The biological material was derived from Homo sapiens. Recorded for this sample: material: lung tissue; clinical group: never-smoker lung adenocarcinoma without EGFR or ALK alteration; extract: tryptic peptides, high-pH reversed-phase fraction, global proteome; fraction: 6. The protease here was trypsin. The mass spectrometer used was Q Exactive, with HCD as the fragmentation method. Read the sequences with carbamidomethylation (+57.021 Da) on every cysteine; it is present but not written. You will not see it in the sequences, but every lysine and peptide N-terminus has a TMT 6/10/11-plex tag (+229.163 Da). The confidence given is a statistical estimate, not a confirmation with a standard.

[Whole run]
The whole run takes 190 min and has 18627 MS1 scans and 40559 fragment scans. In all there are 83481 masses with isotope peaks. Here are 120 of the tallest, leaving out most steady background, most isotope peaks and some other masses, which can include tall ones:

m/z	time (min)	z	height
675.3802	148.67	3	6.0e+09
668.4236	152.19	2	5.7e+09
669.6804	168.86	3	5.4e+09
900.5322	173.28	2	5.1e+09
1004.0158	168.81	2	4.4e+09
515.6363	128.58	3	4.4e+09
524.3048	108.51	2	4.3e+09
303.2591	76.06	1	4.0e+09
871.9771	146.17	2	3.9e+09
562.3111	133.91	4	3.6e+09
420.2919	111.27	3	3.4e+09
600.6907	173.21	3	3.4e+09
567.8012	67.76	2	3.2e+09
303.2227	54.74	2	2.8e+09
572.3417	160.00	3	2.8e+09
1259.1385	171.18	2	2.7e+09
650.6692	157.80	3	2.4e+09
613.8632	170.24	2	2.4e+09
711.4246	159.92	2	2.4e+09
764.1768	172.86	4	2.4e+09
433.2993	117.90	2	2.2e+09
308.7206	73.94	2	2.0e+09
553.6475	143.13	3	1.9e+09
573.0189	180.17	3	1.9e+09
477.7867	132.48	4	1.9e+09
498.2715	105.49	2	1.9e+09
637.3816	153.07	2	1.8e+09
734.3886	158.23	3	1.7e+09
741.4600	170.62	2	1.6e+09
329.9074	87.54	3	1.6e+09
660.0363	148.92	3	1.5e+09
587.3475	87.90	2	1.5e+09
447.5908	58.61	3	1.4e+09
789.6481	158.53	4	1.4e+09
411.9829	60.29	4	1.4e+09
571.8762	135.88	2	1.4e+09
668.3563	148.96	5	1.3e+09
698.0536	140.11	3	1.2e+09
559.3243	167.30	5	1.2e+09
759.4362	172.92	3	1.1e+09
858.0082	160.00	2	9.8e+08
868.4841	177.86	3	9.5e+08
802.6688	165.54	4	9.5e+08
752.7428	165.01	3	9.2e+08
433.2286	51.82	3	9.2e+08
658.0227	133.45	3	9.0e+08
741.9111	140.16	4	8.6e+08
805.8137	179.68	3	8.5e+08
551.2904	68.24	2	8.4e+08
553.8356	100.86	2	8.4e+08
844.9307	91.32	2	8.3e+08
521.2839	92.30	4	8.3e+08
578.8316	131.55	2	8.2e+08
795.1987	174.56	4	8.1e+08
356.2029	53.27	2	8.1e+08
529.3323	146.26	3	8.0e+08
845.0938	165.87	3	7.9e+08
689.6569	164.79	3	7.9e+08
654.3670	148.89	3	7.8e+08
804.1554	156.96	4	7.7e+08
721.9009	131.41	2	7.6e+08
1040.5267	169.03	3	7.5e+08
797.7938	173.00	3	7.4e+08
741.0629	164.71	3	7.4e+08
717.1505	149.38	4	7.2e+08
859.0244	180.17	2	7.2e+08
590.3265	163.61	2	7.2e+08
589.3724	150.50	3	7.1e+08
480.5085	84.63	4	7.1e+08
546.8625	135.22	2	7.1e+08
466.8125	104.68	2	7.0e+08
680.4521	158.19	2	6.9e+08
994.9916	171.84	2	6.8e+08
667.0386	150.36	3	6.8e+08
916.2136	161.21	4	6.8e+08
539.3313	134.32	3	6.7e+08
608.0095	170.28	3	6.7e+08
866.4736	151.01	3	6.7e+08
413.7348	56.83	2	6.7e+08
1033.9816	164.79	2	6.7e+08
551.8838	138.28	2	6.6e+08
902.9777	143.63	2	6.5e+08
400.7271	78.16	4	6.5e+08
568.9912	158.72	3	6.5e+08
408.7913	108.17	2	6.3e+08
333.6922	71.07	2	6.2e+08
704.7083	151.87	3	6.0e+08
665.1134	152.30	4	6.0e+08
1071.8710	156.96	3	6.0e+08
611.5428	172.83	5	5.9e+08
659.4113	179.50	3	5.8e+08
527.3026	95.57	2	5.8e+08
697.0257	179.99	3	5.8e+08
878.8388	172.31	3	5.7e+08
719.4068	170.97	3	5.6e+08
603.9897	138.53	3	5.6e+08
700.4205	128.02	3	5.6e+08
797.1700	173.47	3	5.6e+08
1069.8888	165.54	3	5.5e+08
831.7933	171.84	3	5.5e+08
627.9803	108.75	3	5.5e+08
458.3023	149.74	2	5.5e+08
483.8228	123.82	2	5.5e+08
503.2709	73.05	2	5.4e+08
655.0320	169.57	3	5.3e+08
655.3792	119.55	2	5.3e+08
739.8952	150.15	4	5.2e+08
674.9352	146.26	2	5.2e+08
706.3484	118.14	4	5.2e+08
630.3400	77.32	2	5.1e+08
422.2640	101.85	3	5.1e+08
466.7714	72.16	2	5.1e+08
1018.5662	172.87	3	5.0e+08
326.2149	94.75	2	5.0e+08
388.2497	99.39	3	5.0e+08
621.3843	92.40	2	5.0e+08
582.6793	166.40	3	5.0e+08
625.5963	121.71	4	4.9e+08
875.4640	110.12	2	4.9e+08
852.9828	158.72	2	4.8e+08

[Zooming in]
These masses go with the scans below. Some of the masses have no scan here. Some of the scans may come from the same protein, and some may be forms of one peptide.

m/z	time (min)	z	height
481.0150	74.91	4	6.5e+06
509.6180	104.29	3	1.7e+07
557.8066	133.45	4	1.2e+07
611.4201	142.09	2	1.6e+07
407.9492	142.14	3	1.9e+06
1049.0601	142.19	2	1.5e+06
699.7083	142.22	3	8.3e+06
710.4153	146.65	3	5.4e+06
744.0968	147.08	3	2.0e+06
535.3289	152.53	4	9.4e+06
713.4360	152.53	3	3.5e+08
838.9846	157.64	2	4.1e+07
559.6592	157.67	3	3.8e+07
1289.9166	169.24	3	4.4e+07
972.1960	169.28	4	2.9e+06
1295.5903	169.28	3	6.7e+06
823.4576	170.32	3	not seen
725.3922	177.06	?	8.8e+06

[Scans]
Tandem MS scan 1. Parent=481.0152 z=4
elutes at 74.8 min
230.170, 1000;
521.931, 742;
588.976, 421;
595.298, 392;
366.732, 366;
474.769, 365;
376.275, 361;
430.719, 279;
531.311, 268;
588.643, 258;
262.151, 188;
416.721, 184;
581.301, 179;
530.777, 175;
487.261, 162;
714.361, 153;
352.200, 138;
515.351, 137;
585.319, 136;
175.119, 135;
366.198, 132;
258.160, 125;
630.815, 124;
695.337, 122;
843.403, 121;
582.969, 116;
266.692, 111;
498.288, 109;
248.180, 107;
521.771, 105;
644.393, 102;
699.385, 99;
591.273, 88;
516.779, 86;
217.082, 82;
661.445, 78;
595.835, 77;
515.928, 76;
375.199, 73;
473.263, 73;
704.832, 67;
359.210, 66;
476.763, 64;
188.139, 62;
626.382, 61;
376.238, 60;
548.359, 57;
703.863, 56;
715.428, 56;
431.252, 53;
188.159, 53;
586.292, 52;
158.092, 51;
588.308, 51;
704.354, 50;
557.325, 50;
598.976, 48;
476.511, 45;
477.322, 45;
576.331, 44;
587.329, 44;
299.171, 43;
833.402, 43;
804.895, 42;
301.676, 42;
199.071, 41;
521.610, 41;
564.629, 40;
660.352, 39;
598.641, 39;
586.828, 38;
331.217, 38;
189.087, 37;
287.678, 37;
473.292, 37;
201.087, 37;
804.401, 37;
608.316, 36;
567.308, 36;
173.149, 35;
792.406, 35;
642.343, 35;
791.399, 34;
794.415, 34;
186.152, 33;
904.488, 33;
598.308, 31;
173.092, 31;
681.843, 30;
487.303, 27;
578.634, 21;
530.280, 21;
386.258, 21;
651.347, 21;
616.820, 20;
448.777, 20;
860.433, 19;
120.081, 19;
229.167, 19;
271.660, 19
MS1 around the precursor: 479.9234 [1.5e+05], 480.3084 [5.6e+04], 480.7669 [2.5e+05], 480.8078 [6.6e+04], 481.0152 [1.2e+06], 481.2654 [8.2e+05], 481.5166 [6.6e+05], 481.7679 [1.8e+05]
ID: ERSEELSEAERK 99%
Interpreted peaks: 173.092 is internal EA-CO | 189.087 is internal SE-CO | 199.071 is internal SE-H2O | 201.087 is internal EA | 217.082 is internal SE | 230.170 is whole tag | 258.160 is b(2)²⁺ | 266.692 is y(2)²⁺ | 301.676 is b(3)²⁺ | 331.217 is y(3)²⁺ | 359.210 is b(1) | 366.198 is b(4)²⁺ | 366.732 is y(4)²⁺ | 376.275 is y(1) | 430.719 is b(5)²⁺ | 431.252 is y(5)²⁺ | 474.769 is y(6)²⁺ | 476.511 is p-H2O⁴⁺ | 476.763 is p-NH3⁴⁺ | 487.261 is b(6)²⁺ | 498.288 is b(2)-NH3 | 515.351 is y(2)-NH3 | 515.928 is b(11)³⁺ | 521.610 is y(11)³⁺ | 521.771 is b(7)-H2O²⁺ | 530.777 is b(7)²⁺ | 531.311 is y(7)²⁺ | 585.319 is b(3)-NH3 | 586.292 is b(8)-H2O²⁺ | 586.828 is y(8)-H2O²⁺ | 587.329 is y(8)-H2O²⁺ 13C | 595.298 is b(8)²⁺ | 595.835 is y(8)²⁺ | 630.815 is b(9)²⁺ | 644.393 is y(3)-NH3 | 651.347 is y(9)-H2O²⁺ | 660.352 is y(9)²⁺ | 695.337 is b(10)²⁺ | 703.863 is y(10)²⁺ | 714.361 is b(4)-NH3 | 715.428 is y(4)-NH3 | 843.403 is b(5)-NH3 | 860.433 is b(5)

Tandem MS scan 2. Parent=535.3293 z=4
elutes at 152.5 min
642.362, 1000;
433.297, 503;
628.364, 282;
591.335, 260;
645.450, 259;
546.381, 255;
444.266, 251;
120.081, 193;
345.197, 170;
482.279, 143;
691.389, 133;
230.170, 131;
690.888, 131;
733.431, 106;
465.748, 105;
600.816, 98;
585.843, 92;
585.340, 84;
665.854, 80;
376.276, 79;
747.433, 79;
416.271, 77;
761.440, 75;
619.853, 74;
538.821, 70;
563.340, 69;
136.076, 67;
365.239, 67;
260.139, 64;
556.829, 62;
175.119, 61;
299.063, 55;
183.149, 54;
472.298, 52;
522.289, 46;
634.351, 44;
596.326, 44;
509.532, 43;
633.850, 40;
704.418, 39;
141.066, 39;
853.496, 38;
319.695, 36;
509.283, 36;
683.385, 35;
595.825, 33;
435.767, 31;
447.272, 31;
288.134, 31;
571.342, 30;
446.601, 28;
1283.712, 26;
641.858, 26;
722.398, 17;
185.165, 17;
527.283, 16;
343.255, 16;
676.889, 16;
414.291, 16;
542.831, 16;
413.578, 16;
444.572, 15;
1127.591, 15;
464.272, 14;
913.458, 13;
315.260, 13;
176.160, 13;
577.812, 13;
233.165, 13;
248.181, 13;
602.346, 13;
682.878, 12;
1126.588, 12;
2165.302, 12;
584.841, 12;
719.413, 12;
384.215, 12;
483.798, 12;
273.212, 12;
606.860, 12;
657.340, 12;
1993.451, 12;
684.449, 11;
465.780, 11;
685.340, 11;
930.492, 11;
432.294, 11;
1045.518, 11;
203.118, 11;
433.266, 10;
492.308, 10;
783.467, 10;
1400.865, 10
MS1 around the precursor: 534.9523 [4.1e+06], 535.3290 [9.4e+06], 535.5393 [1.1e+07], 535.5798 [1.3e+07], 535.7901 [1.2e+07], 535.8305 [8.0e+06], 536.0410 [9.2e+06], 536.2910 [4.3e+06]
ID: IEEIRLEGNPIVLGK 99%
Interpreted peaks: 230.170 is whole tag | 315.260 is a(1) | 343.255 is b(1) | 376.276 is y(1) | 416.271 is y(2)-NH3 | 433.297 is y(2) | 435.767 is b(5)²⁺ | 472.298 is b(2) | 483.798 is b(6)-NH3²⁺ | 492.308 is b(6)²⁺ | 546.381 is y(3) | 556.829 is b(7)²⁺ | 585.340 is b(8)²⁺ | 585.843 is b(8)²⁺ 13C | 633.850 is b(9)-NH3²⁺ | 634.351 is b(9)-NH3²⁺ 13C | 642.362 is b(9)²⁺ | 645.450 is y(4) | 690.888 is b(10)²⁺ | 691.389 is b(10)²⁺ 13C | 747.433 is b(11)²⁺ | 1283.712 is b(9)

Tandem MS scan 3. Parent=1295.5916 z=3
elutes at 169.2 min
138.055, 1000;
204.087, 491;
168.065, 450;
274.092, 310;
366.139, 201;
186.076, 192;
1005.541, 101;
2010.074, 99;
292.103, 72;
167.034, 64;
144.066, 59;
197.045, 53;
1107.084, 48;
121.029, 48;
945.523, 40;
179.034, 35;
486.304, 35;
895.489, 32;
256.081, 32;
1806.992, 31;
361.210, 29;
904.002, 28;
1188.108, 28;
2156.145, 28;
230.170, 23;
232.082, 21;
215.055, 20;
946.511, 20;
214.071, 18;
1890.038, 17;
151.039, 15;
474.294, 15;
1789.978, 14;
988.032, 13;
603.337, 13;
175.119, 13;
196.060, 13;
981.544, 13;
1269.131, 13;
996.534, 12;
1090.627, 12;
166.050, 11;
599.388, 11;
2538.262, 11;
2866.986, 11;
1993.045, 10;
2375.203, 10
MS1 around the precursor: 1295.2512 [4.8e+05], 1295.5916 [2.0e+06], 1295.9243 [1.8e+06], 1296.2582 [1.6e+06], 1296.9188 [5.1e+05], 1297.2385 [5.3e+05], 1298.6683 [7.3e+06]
ID: MIENGSLSFLPTLR with an N-glycan of about 2077 Da, composition not settled, taking the precursor as the M+1 isotope peak 90%
Interpreted peaks: 138.055 is oxonium HexNAc fragment | 144.066 is oxonium HexNAc fragment | 168.065 is oxonium HexNAc-2H2O | 175.119 is y(1) | 186.076 is oxonium HexNAc-H2O | 204.087 is oxonium HexNAc | 230.170 is whole tag | 361.210 is b(1) | 366.139 is oxonium HexHexNAc | 474.294 is b(2) | 486.304 is y(4) | 599.388 is y(5) | 603.337 is b(3) | 904.002 is Y0²⁺ | 1005.541 is Y1²⁺ | 1090.627 is y(10) | 1107.084 is Y2²⁺ | 1188.108 is Y3²⁺ | 1269.131 is Y4²⁺ | 1806.992 is Y0 | 2010.074 is Y1 | 2156.145 is Y1+Fuc | 2375.203 is Y3

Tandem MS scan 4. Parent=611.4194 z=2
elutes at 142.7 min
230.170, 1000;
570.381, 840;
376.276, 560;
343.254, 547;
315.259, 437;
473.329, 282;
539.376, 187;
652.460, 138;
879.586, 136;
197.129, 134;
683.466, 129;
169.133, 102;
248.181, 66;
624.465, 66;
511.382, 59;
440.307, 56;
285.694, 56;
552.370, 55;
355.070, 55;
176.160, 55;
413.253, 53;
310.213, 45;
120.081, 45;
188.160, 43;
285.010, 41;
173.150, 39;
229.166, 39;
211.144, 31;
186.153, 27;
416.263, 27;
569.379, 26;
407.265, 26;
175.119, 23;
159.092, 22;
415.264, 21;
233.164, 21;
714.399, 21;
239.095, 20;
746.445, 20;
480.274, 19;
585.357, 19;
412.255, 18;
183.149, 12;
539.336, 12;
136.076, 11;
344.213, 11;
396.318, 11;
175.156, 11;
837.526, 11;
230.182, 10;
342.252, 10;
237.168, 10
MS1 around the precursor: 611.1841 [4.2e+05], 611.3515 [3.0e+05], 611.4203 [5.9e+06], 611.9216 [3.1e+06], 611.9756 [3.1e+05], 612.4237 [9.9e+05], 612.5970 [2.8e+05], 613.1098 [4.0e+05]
ID: LPVLPPK 99%
Interpreted peaks: 169.133 is internal PV-CO | 183.149 is internal LP-CO | 197.129 is internal PV | 211.144 is internal LP | 230.170 is whole tag | 310.213 is internal PVL | 315.259 is a(1) | 343.254 is b(1) | 376.276 is y(1) | 407.265 is internal PVLP | 440.307 is b(2) | 473.329 is y(2) | 511.382 is a(3) | 539.376 is b(3) | 552.370 is y(3)-H2O | 570.381 is y(3) | 624.465 is a(4) | 652.460 is b(4) | 683.466 is y(4) | 879.586 is y(6)

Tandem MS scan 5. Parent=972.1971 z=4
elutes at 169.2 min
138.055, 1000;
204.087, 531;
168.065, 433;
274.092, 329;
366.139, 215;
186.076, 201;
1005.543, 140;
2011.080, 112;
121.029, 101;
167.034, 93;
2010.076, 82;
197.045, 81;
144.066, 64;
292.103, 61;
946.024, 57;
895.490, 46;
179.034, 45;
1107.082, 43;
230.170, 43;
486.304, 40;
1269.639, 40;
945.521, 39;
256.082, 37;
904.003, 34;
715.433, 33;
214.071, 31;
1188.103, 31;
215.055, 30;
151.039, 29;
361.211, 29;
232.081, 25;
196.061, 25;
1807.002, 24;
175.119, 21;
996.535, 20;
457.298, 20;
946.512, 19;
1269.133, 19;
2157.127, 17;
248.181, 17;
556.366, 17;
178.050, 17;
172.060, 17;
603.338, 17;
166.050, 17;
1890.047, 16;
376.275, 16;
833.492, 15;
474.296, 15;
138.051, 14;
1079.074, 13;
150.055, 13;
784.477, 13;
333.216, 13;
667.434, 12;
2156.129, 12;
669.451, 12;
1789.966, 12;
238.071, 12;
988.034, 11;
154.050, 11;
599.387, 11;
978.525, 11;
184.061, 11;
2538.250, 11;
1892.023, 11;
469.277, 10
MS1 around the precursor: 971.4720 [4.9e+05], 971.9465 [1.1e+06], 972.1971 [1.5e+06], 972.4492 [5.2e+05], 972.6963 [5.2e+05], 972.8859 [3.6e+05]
ID: MIENGSLSFLPTLR carrying about 2077 Da of N-glycan of unsettled composition, taking the precursor as the M+2 isotope peak 90%
Interpreted peaks: 138.055 is oxonium HexNAc fragment | 144.066 is oxonium HexNAc fragment | 168.065 is oxonium HexNAc-2H2O | 175.119 is y(1) | 186.076 is oxonium HexNAc-H2O | 204.087 is oxonium HexNAc | 230.170 is whole tag | 333.216 is a(1) | 361.211 is b(1) | 366.139 is oxonium HexHexNAc | 469.277 is y(4)-NH3 | 474.296 is b(2) | 486.304 is y(4) | 599.387 is y(5) | 603.338 is b(3) | 833.492 is y(7) | 904.003 is Y0²⁺ | 1005.543 is Y1²⁺ | 1107.082 is Y2²⁺ | 1188.103 is Y3²⁺ | 1269.133 is Y4²⁺ | 1269.639 is Y4²⁺ 13C | 1807.002 is Y0 | 2010.076 is Y1 | 2011.080 is Y1 13C | 2156.129 is Y1+Fuc | 2157.127 is Y1+Fuc 13C

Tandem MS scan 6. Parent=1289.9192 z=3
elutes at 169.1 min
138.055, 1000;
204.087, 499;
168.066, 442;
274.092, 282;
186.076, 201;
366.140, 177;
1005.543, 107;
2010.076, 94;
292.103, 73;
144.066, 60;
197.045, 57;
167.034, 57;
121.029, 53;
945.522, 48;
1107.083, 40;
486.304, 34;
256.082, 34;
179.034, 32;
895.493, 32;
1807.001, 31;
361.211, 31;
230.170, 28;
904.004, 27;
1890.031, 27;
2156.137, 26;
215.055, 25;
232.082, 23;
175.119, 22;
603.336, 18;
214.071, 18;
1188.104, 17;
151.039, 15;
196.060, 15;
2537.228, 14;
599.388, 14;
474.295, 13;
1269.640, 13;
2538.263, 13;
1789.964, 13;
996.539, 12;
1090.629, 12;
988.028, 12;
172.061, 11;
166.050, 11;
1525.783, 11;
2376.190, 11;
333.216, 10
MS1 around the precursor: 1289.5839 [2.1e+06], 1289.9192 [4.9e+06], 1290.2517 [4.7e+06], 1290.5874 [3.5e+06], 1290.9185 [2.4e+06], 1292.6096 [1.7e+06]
ID: MIEN(HexNAc4Hex5Fuc1NeuAc1)GSLSFLPTLR selected as M+1 90%
Interpreted peaks: 138.055 is oxonium HexNAc fragment | 144.066 is oxonium HexNAc fragment | 168.066 is oxonium HexNAc-2H2O | 175.119 is y(1) | 186.076 is oxonium HexNAc-H2O | 204.087 is oxonium HexNAc | 230.170 is whole tag | 274.092 is oxonium NeuAc-H2O | 292.103 is oxonium NeuAc | 333.216 is a(1) | 361.211 is b(1) | 366.140 is oxonium HexHexNAc | 474.295 is b(2) | 486.304 is y(4) | 599.388 is y(5) | 603.336 is b(3) | 904.004 is Y0²⁺ | 1005.543 is Y1²⁺ | 1090.629 is y(10) | 1107.083 is Y2²⁺ | 1188.104 is Y3²⁺ | 1807.001 is Y0 | 2010.076 is Y1 | 2156.137 is Y1+Fuc

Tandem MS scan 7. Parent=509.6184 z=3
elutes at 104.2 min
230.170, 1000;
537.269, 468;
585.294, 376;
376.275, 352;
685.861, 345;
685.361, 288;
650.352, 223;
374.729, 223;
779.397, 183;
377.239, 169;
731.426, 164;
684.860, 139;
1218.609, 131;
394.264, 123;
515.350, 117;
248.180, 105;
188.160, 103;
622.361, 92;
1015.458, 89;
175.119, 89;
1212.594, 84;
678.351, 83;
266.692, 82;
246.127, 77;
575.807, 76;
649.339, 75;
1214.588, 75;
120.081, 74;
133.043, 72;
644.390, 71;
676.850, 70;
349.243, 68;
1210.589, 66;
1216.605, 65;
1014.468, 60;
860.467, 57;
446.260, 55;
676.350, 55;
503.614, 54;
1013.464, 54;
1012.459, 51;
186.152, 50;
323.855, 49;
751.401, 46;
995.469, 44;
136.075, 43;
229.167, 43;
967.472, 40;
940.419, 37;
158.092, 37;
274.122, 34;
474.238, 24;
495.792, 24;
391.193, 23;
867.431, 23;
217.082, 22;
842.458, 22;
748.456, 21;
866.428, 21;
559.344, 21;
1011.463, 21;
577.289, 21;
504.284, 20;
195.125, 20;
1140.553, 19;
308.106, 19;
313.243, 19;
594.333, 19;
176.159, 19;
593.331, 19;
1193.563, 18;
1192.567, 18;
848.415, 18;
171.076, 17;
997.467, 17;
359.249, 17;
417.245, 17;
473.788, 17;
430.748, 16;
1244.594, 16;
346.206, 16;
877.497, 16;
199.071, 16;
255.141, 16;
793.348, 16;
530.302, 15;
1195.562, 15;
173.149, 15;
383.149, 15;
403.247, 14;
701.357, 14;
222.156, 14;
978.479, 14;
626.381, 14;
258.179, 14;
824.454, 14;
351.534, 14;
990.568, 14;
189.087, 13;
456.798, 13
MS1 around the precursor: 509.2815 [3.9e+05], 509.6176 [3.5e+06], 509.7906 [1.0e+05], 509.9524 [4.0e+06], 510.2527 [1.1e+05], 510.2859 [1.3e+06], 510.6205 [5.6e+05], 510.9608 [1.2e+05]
ID: FCLESERK 99%
Interpreted peaks: 120.081 is imm. F | 133.043 is imm. C(cam) | 230.170 is whole tag | 258.179 is y(2)-NH3²⁺ | 266.692 is y(2)²⁺ | 349.243 is a(1) | 359.249 is y(1)-NH3 | 374.729 is y(4)²⁺ | 376.275 is y(1) | 377.239 is b(1) | 495.792 is y(6)²⁺ | 503.614 is p-H2O³⁺ | 515.350 is y(2)-NH3 | 537.269 is b(2) | 575.807 is y(7)²⁺ | 622.361 is a(3) | 644.390 is y(3)-NH3 | 650.352 is b(3) | 731.426 is y(4)-NH3 | 748.456 is y(4) | 751.401 is a(4) | 779.397 is b(4) | 848.415 is b(5)-H2O | 860.467 is y(5)-NH3 | 866.428 is b(5) | 867.431 is b(5) 13C | 877.497 is y(5) | 967.472 is a(6) | 990.568 is y(6) | 995.469 is b(6)

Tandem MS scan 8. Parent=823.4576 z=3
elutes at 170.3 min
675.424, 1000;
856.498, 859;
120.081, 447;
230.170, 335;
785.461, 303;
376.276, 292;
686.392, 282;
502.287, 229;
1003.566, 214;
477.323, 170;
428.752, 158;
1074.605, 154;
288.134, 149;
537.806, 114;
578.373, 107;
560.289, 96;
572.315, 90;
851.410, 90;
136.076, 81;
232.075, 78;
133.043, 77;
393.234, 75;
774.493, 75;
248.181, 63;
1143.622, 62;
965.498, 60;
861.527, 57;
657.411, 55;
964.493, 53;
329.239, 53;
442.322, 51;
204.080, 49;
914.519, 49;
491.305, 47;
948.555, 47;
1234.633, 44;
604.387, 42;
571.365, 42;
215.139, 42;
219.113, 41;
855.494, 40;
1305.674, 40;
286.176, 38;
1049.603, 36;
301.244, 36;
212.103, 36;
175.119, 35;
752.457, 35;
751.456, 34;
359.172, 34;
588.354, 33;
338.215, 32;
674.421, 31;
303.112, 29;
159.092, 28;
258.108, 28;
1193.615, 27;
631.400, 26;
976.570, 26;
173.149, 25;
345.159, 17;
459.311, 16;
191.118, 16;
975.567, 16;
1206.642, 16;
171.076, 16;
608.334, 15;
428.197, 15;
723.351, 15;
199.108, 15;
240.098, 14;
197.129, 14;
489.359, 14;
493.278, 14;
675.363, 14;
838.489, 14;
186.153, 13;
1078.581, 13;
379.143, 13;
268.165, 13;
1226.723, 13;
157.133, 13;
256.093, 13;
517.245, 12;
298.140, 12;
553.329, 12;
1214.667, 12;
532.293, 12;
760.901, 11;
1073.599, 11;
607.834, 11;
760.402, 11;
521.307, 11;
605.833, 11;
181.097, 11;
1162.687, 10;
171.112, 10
ID: VIEDVAFACALTSSVPTTK selected as M+1 99%
Interpreted peaks: 120.081 is imm. F | 133.043 is imm. C(cam) | 171.112 is internal VA | 181.097 is internal PT-H2O | 191.118 is internal AF-CO | 197.129 is internal VP | 199.108 is internal PT | 204.080 is internal AC-CO | 215.139 is internal LT | 219.113 is internal AF | 230.170 is whole tag | 232.075 is internal AC | 268.165 is internal ALT-H2O | 286.176 is internal ALT | 301.244 is a(1) | 303.112 is internal ACA | 329.239 is b(1) | 338.215 is y(4)²⁺ | 345.159 is internal CAL | 376.276 is y(1) | 379.143 is internal FAC | 442.322 is b(2) | 459.311 is y(2)-H2O | 477.323 is y(2) | 571.365 is b(3) | 578.373 is y(3) | 657.411 is y(4)-H2O | 675.424 is y(4) | 686.392 is b(4) | 774.493 is y(5) | 785.461 is b(5) | 838.489 is b(6)-H2O | 856.498 is b(6) | 861.527 is y(6) | 948.555 is y(7) | 975.567 is a(7) | 976.570 is a(7) 13C | 1003.566 is b(7) | 1049.603 is y(8) | 1074.605 is b(8) | 1162.687 is y(9) | 1206.642 is a(9) | 1234.633 is b(9) | 1305.674 is b(10)

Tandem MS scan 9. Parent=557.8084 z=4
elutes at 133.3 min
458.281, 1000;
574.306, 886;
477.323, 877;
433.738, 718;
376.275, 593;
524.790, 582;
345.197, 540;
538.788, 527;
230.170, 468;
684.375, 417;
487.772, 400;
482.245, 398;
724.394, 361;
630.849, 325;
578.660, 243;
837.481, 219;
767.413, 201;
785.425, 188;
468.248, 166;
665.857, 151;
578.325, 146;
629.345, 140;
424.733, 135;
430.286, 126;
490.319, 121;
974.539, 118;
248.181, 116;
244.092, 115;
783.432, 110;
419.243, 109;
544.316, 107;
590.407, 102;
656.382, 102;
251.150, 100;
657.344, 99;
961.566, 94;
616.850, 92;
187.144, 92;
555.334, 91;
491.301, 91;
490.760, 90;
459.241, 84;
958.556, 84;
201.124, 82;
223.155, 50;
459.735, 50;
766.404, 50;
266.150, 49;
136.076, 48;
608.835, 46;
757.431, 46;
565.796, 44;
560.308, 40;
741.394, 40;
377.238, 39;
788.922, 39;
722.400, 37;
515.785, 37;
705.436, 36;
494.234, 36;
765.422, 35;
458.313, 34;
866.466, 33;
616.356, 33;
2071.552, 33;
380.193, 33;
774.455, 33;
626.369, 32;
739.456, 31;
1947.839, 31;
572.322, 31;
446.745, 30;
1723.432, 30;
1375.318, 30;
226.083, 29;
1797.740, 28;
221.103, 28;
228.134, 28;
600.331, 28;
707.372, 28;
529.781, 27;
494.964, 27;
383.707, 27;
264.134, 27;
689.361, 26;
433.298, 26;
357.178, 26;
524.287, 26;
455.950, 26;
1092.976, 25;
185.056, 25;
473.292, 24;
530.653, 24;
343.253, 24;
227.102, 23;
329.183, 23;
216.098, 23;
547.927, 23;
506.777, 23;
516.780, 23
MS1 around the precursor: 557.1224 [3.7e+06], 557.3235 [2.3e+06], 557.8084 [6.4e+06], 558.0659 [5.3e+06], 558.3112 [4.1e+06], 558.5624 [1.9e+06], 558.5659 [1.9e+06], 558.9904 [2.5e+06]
ID: DLPETLNELHLD(-h2o)HNK 90%
Interpreted peaks: 230.170 is whole tag | 329.183 is internal TLN | 345.197 is b(1) | 357.178 is internal LNE | 376.275 is y(1) | 380.193 is internal ELH | 419.243 is y(5)²⁺ | 430.286 is a(2) | 458.281 is b(2) | 473.292 is y(2)-NH3 | 487.772 is y(6)²⁺ | 490.319 is y(2) | 494.234 is internal NELH | 544.316 is y(7)²⁺ | 555.334 is b(3) | 608.835 is y(8)²⁺ | 656.382 is a(4) | 657.344 is y(9)-NH3²⁺ | 665.857 is y(9)²⁺ | 684.375 is b(4) | 707.372 is y(4)-NH3 | 722.400 is y(10)²⁺ | 724.394 is y(4) | 757.431 is a(5) | 767.413 is b(5)-H2O | 785.425 is b(5) | 837.481 is y(5) | 974.539 is y(6)

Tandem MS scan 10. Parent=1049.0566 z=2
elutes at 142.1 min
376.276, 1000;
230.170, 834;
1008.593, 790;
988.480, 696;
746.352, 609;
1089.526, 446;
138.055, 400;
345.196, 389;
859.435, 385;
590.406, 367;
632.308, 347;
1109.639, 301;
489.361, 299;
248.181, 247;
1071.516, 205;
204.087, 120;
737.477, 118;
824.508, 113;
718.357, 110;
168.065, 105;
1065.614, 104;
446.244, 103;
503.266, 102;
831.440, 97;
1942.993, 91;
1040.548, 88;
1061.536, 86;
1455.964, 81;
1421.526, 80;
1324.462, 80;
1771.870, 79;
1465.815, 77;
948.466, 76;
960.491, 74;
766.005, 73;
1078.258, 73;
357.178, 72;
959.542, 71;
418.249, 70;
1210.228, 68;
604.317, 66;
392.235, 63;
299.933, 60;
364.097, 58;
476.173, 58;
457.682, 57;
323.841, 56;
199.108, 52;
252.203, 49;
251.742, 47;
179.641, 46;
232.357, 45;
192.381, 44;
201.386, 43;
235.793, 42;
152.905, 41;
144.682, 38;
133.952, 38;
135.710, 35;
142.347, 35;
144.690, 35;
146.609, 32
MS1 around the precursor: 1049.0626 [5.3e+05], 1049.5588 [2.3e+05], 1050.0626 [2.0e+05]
ID: DTGENLETPSSFTIK 99%
Interpreted peaks: 199.108 is internal TP | 230.170 is whole tag | 345.196 is b(1) | 357.178 is internal ENL | 376.276 is y(1) | 418.249 is a(2) | 446.244 is b(2) | 489.361 is y(2) | 503.266 is b(3) | 590.406 is y(3) | 604.317 is a(4) | 632.308 is b(4) | 718.357 is a(5) | 737.477 is y(4) | 746.352 is b(5) | 824.508 is y(5) | 831.440 is a(6) | 859.435 is b(6) | 988.480 is b(7) | 1008.593 is y(7) | 1040.548 is p-NH3²⁺ | 1061.536 is a(8) | 1071.516 is b(8)-H2O | 1089.526 is b(8) | 1109.639 is y(8) | 1465.815 is y(11)

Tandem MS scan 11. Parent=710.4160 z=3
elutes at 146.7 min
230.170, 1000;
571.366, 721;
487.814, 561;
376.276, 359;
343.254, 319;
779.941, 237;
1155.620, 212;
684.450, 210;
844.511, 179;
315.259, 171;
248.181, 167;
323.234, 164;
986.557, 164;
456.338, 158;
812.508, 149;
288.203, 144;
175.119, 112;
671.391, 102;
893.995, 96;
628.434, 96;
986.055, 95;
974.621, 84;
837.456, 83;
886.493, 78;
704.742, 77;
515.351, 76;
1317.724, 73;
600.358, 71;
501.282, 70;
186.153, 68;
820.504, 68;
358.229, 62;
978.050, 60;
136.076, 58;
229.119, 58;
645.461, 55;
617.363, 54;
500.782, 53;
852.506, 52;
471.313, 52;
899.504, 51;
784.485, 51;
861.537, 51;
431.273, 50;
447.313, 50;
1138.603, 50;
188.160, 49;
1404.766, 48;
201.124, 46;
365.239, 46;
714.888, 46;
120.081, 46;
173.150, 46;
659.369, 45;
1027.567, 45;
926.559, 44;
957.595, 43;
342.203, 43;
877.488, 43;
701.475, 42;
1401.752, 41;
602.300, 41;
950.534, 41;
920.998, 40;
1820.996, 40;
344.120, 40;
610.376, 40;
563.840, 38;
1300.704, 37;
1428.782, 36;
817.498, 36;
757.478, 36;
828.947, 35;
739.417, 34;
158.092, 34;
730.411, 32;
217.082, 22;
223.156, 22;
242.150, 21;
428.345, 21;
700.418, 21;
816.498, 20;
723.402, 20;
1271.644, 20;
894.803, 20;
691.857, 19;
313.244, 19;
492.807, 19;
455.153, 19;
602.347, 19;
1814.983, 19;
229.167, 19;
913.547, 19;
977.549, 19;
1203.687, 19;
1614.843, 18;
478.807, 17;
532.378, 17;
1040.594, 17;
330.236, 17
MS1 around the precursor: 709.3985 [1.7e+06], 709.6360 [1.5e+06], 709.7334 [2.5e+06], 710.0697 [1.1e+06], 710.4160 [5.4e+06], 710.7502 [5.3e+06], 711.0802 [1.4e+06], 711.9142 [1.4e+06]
ID: LLDLQNNDISELRK 99%
Interpreted peaks: 201.124 is internal IS | 217.082 is internal SE | 229.119 is internal LD | 230.170 is whole tag | 242.150 is internal LQ | 315.259 is a(1) | 323.234 is y(3)²⁺ | 342.203 is internal LDL | 343.254 is b(1) | 344.120 is internal NND | 376.276 is y(1) | 428.345 is a(2) | 431.273 is y(5)²⁺ | 456.338 is b(2) | 478.807 is y(6)-H2O²⁺ | 487.814 is y(6)²⁺ | 515.351 is y(2)-NH3 | 532.378 is y(2) | 571.366 is b(3) | 602.347 is y(8)²⁺ | 628.434 is y(3)-NH3 | 645.461 is y(3) | 659.369 is y(9)²⁺ | 684.450 is b(4) | 704.742 is p-NH3³⁺ | 714.888 is y(10)-NH3²⁺ | 723.402 is y(10)²⁺ | 757.478 is y(4)-NH3 | 779.941 is y(11)²⁺ | 812.508 is b(5) | 828.947 is y(12)-NH3²⁺ | 837.456 is y(12)²⁺ | 844.511 is y(5)-NH3 | 861.537 is y(5) | 877.488 is b(13)²⁺ | 893.995 is y(13)²⁺ | 926.559 is b(6) | 957.595 is y(6)-NH3 | 974.621 is y(6) | 1040.594 is b(7) | 1138.603 is b(8)-NH3 | 1155.620 is b(8) | 1203.687 is y(8) | 1300.704 is y(9)-NH3 | 1317.724 is y(9)

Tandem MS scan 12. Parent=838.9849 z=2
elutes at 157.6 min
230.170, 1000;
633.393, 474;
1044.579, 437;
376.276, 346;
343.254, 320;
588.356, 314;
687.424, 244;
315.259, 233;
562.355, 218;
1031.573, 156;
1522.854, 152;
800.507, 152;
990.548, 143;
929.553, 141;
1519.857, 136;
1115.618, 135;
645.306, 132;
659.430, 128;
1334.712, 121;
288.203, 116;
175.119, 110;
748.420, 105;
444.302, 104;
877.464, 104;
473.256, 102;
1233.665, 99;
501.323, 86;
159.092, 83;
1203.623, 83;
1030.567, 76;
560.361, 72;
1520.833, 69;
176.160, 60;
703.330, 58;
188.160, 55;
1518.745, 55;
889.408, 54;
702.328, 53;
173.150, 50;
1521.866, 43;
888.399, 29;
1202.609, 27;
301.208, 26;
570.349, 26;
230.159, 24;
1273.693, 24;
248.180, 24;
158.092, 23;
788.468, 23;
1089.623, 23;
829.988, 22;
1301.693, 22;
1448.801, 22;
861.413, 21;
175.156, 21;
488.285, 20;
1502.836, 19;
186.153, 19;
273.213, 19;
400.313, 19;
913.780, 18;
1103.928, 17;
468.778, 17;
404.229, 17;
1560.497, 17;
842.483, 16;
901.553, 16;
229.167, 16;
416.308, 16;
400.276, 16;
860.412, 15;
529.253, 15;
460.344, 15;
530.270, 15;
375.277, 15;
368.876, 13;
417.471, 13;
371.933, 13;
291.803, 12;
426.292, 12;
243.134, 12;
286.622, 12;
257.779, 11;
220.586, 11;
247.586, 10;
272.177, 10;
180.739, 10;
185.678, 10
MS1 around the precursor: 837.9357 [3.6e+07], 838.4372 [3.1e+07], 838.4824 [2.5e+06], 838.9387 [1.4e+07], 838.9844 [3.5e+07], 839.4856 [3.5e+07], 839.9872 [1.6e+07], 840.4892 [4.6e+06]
ID: LTGSVLEDAWK 99%
Interpreted peaks: 159.092 is imm. W | 230.170 is whole tag | 243.134 is internal LE | 315.259 is a(1) | 343.254 is b(1) | 376.276 is y(1) | 416.308 is a(2) | 426.292 is b(2)-H2O | 444.302 is b(2) | 501.323 is b(3) | 560.361 is a(4) | 562.355 is y(2) | 570.349 is b(4)-H2O | 588.356 is b(4) | 633.393 is y(3) | 659.430 is a(5) | 687.424 is b(5) | 748.420 is y(4) | 800.507 is b(6) | 829.988 is p-H2O²⁺ | 877.464 is y(5) | 901.553 is a(7) | 929.553 is b(7) | 990.548 is y(6) | 1044.579 is b(8) | 1089.623 is y(7) | 1115.618 is b(9) | 1233.665 is y(9) | 1273.693 is a(10) | 1301.693 is b(10) | 1334.712 is y(10)
Another precursor seems to contribute: AGDGDGWVSLAELR, charge 2, m/z 837.94; its peaks: 175.119 is y(1) | 288.203 is y(2) | 473.256 is b(3) | 488.285 is y(4) | 645.306 is b(5) | 702.328 is b(6) | 1030.567 is y(9)

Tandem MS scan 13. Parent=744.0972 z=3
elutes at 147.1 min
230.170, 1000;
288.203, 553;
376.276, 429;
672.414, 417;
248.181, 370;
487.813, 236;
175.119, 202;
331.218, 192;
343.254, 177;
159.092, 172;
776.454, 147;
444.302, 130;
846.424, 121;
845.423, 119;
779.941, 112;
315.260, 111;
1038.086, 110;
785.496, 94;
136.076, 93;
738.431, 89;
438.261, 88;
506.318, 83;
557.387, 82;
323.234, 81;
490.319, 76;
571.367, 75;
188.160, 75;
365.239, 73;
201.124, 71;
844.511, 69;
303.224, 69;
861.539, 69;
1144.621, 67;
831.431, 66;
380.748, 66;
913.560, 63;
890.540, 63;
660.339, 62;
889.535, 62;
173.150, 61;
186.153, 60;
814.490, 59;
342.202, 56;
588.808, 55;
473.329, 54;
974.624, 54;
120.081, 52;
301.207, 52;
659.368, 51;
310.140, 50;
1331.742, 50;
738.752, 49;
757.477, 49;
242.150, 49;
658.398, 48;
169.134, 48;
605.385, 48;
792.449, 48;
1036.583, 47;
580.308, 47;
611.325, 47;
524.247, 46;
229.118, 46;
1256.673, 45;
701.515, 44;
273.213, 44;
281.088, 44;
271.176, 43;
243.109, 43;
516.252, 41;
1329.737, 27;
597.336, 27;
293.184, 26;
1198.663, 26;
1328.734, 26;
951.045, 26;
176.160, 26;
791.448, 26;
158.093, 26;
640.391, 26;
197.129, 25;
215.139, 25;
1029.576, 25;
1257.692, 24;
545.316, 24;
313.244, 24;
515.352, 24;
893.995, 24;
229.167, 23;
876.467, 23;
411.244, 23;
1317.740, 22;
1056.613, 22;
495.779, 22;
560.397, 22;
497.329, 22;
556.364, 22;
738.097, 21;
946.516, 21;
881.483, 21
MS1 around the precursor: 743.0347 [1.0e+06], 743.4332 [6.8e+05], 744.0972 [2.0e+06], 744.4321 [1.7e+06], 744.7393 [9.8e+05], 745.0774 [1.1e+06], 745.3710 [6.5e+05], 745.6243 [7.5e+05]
Relative to scan 11, the neutral mass is about 101.04 Da heavier. The peaks in common include that scan's y(3)²⁺, y(5), y(6), y(6)²⁺, y(9), y(9)²⁺, y(11)²⁺ and y(13)²⁺. Shifted by that mass: that scan's b(1) to 444.302 (b(2) here), b(2) to 557.387 (b(3) here), b(3) to 672.414 (b(4) here), b(4) to 785.496 (b(5) here), b(5) to 913.560 (b(6) here).
ID: TLLDLQNNDISELRK 99%
Interpreted peaks: 230.170 is whole tag | 303.224 is a(1) | 323.234 is y(3)²⁺ | 331.218 is b(1) | 342.202 is internal LLD | 376.276 is y(1) | 444.302 is b(2) | 487.813 is y(6)²⁺ | 515.352 is y(2)-NH3 | 557.387 is b(3) | 659.368 is y(9)²⁺ | 672.414 is b(4) | 738.097 is p-H2O³⁺ | 738.431 is p-NH3³⁺ | 757.477 is y(4)-NH3 | 779.941 is y(11)²⁺ | 785.496 is b(5) | 844.511 is y(5)-NH3 | 861.539 is y(5) | 893.995 is y(13)²⁺ | 913.560 is b(6) | 974.624 is y(6) | 1256.673 is b(9) | 1317.740 is y(9)

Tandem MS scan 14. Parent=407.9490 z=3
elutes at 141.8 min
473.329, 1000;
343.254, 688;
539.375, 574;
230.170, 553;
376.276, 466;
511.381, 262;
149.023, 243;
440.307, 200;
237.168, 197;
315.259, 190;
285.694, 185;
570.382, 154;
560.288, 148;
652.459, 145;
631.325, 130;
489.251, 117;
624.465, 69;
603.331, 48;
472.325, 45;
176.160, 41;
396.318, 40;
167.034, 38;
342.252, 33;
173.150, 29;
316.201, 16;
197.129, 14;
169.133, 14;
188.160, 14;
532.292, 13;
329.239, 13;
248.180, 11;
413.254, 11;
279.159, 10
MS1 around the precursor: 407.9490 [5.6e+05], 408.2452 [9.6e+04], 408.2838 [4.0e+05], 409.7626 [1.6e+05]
The same neutral mass as scan 4, at another charge. Recurring here: that scan's b(1), b(2), b(3), b(4), y(1), y(2) and y(3).
ID: LPVLPPK 99%
Interpreted peaks: 169.133 is internal PV-CO | 197.129 is internal PV | 230.170 is whole tag | 237.168 is y(2)²⁺ | 285.694 is y(3)²⁺ | 315.259 is a(1) | 343.254 is b(1) | 376.276 is y(1) | 440.307 is b(2) | 473.329 is y(2) | 511.381 is a(3) | 539.375 is b(3) | 570.382 is y(3) | 624.465 is a(4) | 652.459 is b(4)

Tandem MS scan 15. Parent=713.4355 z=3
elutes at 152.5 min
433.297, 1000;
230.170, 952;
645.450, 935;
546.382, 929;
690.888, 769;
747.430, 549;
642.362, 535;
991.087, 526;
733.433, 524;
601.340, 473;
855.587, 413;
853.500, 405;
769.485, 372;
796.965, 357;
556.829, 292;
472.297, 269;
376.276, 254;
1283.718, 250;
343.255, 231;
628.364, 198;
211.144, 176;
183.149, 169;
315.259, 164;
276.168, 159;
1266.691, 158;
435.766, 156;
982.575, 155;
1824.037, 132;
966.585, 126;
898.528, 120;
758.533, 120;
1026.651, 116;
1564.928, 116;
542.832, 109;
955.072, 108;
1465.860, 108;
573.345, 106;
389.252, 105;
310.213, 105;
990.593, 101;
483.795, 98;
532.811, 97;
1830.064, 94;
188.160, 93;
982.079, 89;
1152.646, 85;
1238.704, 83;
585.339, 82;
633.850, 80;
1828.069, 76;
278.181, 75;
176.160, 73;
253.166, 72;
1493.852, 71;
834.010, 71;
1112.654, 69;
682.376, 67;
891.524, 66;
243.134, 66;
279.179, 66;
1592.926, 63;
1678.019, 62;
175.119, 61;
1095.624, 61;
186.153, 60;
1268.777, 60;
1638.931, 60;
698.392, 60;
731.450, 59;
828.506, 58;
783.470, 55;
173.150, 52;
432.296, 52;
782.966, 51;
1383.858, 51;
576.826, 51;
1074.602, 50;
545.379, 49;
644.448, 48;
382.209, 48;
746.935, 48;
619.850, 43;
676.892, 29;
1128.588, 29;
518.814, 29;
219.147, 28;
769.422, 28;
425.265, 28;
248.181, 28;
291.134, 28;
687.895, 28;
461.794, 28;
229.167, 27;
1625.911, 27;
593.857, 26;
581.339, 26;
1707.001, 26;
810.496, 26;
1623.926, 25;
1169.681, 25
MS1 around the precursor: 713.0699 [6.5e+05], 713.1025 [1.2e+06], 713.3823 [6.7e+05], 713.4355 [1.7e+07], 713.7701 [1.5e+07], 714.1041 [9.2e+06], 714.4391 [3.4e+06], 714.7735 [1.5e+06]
The same neutral mass as scan 2, in a different charge state and at about the same time. The peaks in common include that scan's b(9), b(9)²⁺, b(10)²⁺, b(11)²⁺, y(1), y(2), y(3) and y(4).
ID: IEEIRLEGNPIVLGK 99%
Interpreted peaks: 183.149 is internal PI-CO | 211.144 is internal PI | 230.170 is whole tag | 243.134 is internal EI | 310.213 is internal PIV | 315.259 is a(1) | 343.255 is b(1) | 376.276 is y(1) | 382.209 is internal GNPI | 433.297 is y(2) | 435.766 is b(5)²⁺ | 472.297 is b(2) | 483.795 is b(6)-NH3²⁺ | 546.382 is y(3) | 556.829 is b(7)²⁺ | 573.345 is a(3) | 576.826 is b(8)-NH3²⁺ | 585.339 is b(8)²⁺ | 601.340 is b(3) | 633.850 is b(9)-NH3²⁺ | 642.362 is b(9)²⁺ | 645.450 is y(4) | 682.376 is b(10)-NH3²⁺ | 690.888 is b(10)²⁺ | 747.430 is b(11)²⁺ | 758.533 is y(5) | 769.485 is y(12)²⁺ | 796.965 is b(12)²⁺ | 834.010 is y(13)²⁺ | 853.500 is b(13)²⁺ | 855.587 is y(6) | 898.528 is y(14)²⁺ | 966.585 is b(6)-NH3 | 1026.651 is y(8) | 1095.624 is b(7)-NH3 | 1112.654 is b(7) | 1152.646 is b(8)-NH3 | 1169.681 is b(8) | 1266.691 is b(9)-NH3 | 1268.777 is y(10) | 1283.718 is b(9) | 1465.860 is a(11) | 1493.852 is b(11) | 1564.928 is a(12) | 1592.926 is b(12)

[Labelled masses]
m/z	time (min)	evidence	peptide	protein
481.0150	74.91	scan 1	ERSEELSEAERK	CYGB
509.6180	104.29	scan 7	FCLESERK	PAIP1
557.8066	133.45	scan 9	DLPETLNELHLD(-h2o)HNK	BGN
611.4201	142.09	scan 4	LPVLPPK	OGN
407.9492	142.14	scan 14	LPVLPPK	OGN
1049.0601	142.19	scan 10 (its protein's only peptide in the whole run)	DTGENLETPSSFTIK	CDH5 (rests on one peptide)
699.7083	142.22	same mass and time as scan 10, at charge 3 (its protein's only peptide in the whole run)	DTGENLETPSSFTIK	CDH5 (rests on one peptide)
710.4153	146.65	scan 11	LLDLQNNDISELRK	BGN
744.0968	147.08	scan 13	TLLDLQNNDISELRK	BGN
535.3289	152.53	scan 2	IEEIRLEGNPIVLGK	OGN
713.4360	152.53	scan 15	IEEIRLEGNPIVLGK	OGN
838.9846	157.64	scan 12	LTGSVLEDAWK	PAIP1
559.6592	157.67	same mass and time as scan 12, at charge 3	LTGSVLEDAWK	PAIP1
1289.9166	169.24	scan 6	MIEN(HexNAc4Hex5Fuc1NeuAc1)GSLSFLPTLR selected as M+1	BGN
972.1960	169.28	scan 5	MIENGSLSFLPTLR, glycosylated (about 2077 Da of glycan, composition uncertain), taking the precursor as the M+2 isotope peak	BGN
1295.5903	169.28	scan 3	MIENGSLSFLPTLR with an N-glycan of about 2077 Da, composition not settled, taking the precursor as the M+1 isotope peak	BGN
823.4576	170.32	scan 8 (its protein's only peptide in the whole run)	VIEDVAFACALTSSVPTTK selected as M+1	HLTF (rests on one peptide)
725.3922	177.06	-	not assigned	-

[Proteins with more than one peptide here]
- Scans 2, 4, 14 and 15: 2 peptides of Mimecan (OGN, P20774). These scans cover residues 182-188 and 267-281 of its 298 residues.
- Scans 3, 5, 6, 9, 11 and 13: 4 peptides of Biglycan (BGN, P21810). These scans cover residues 93-107, 226-240 and 267-280 of its 368 residues.
- Scans 7 and 12: 2 peptides of Polyadenylate-binding protein-interacting protein 1 (PAIP1, Q9H074). These scans cover residues 325-335 and 469-476 of its 479 residues.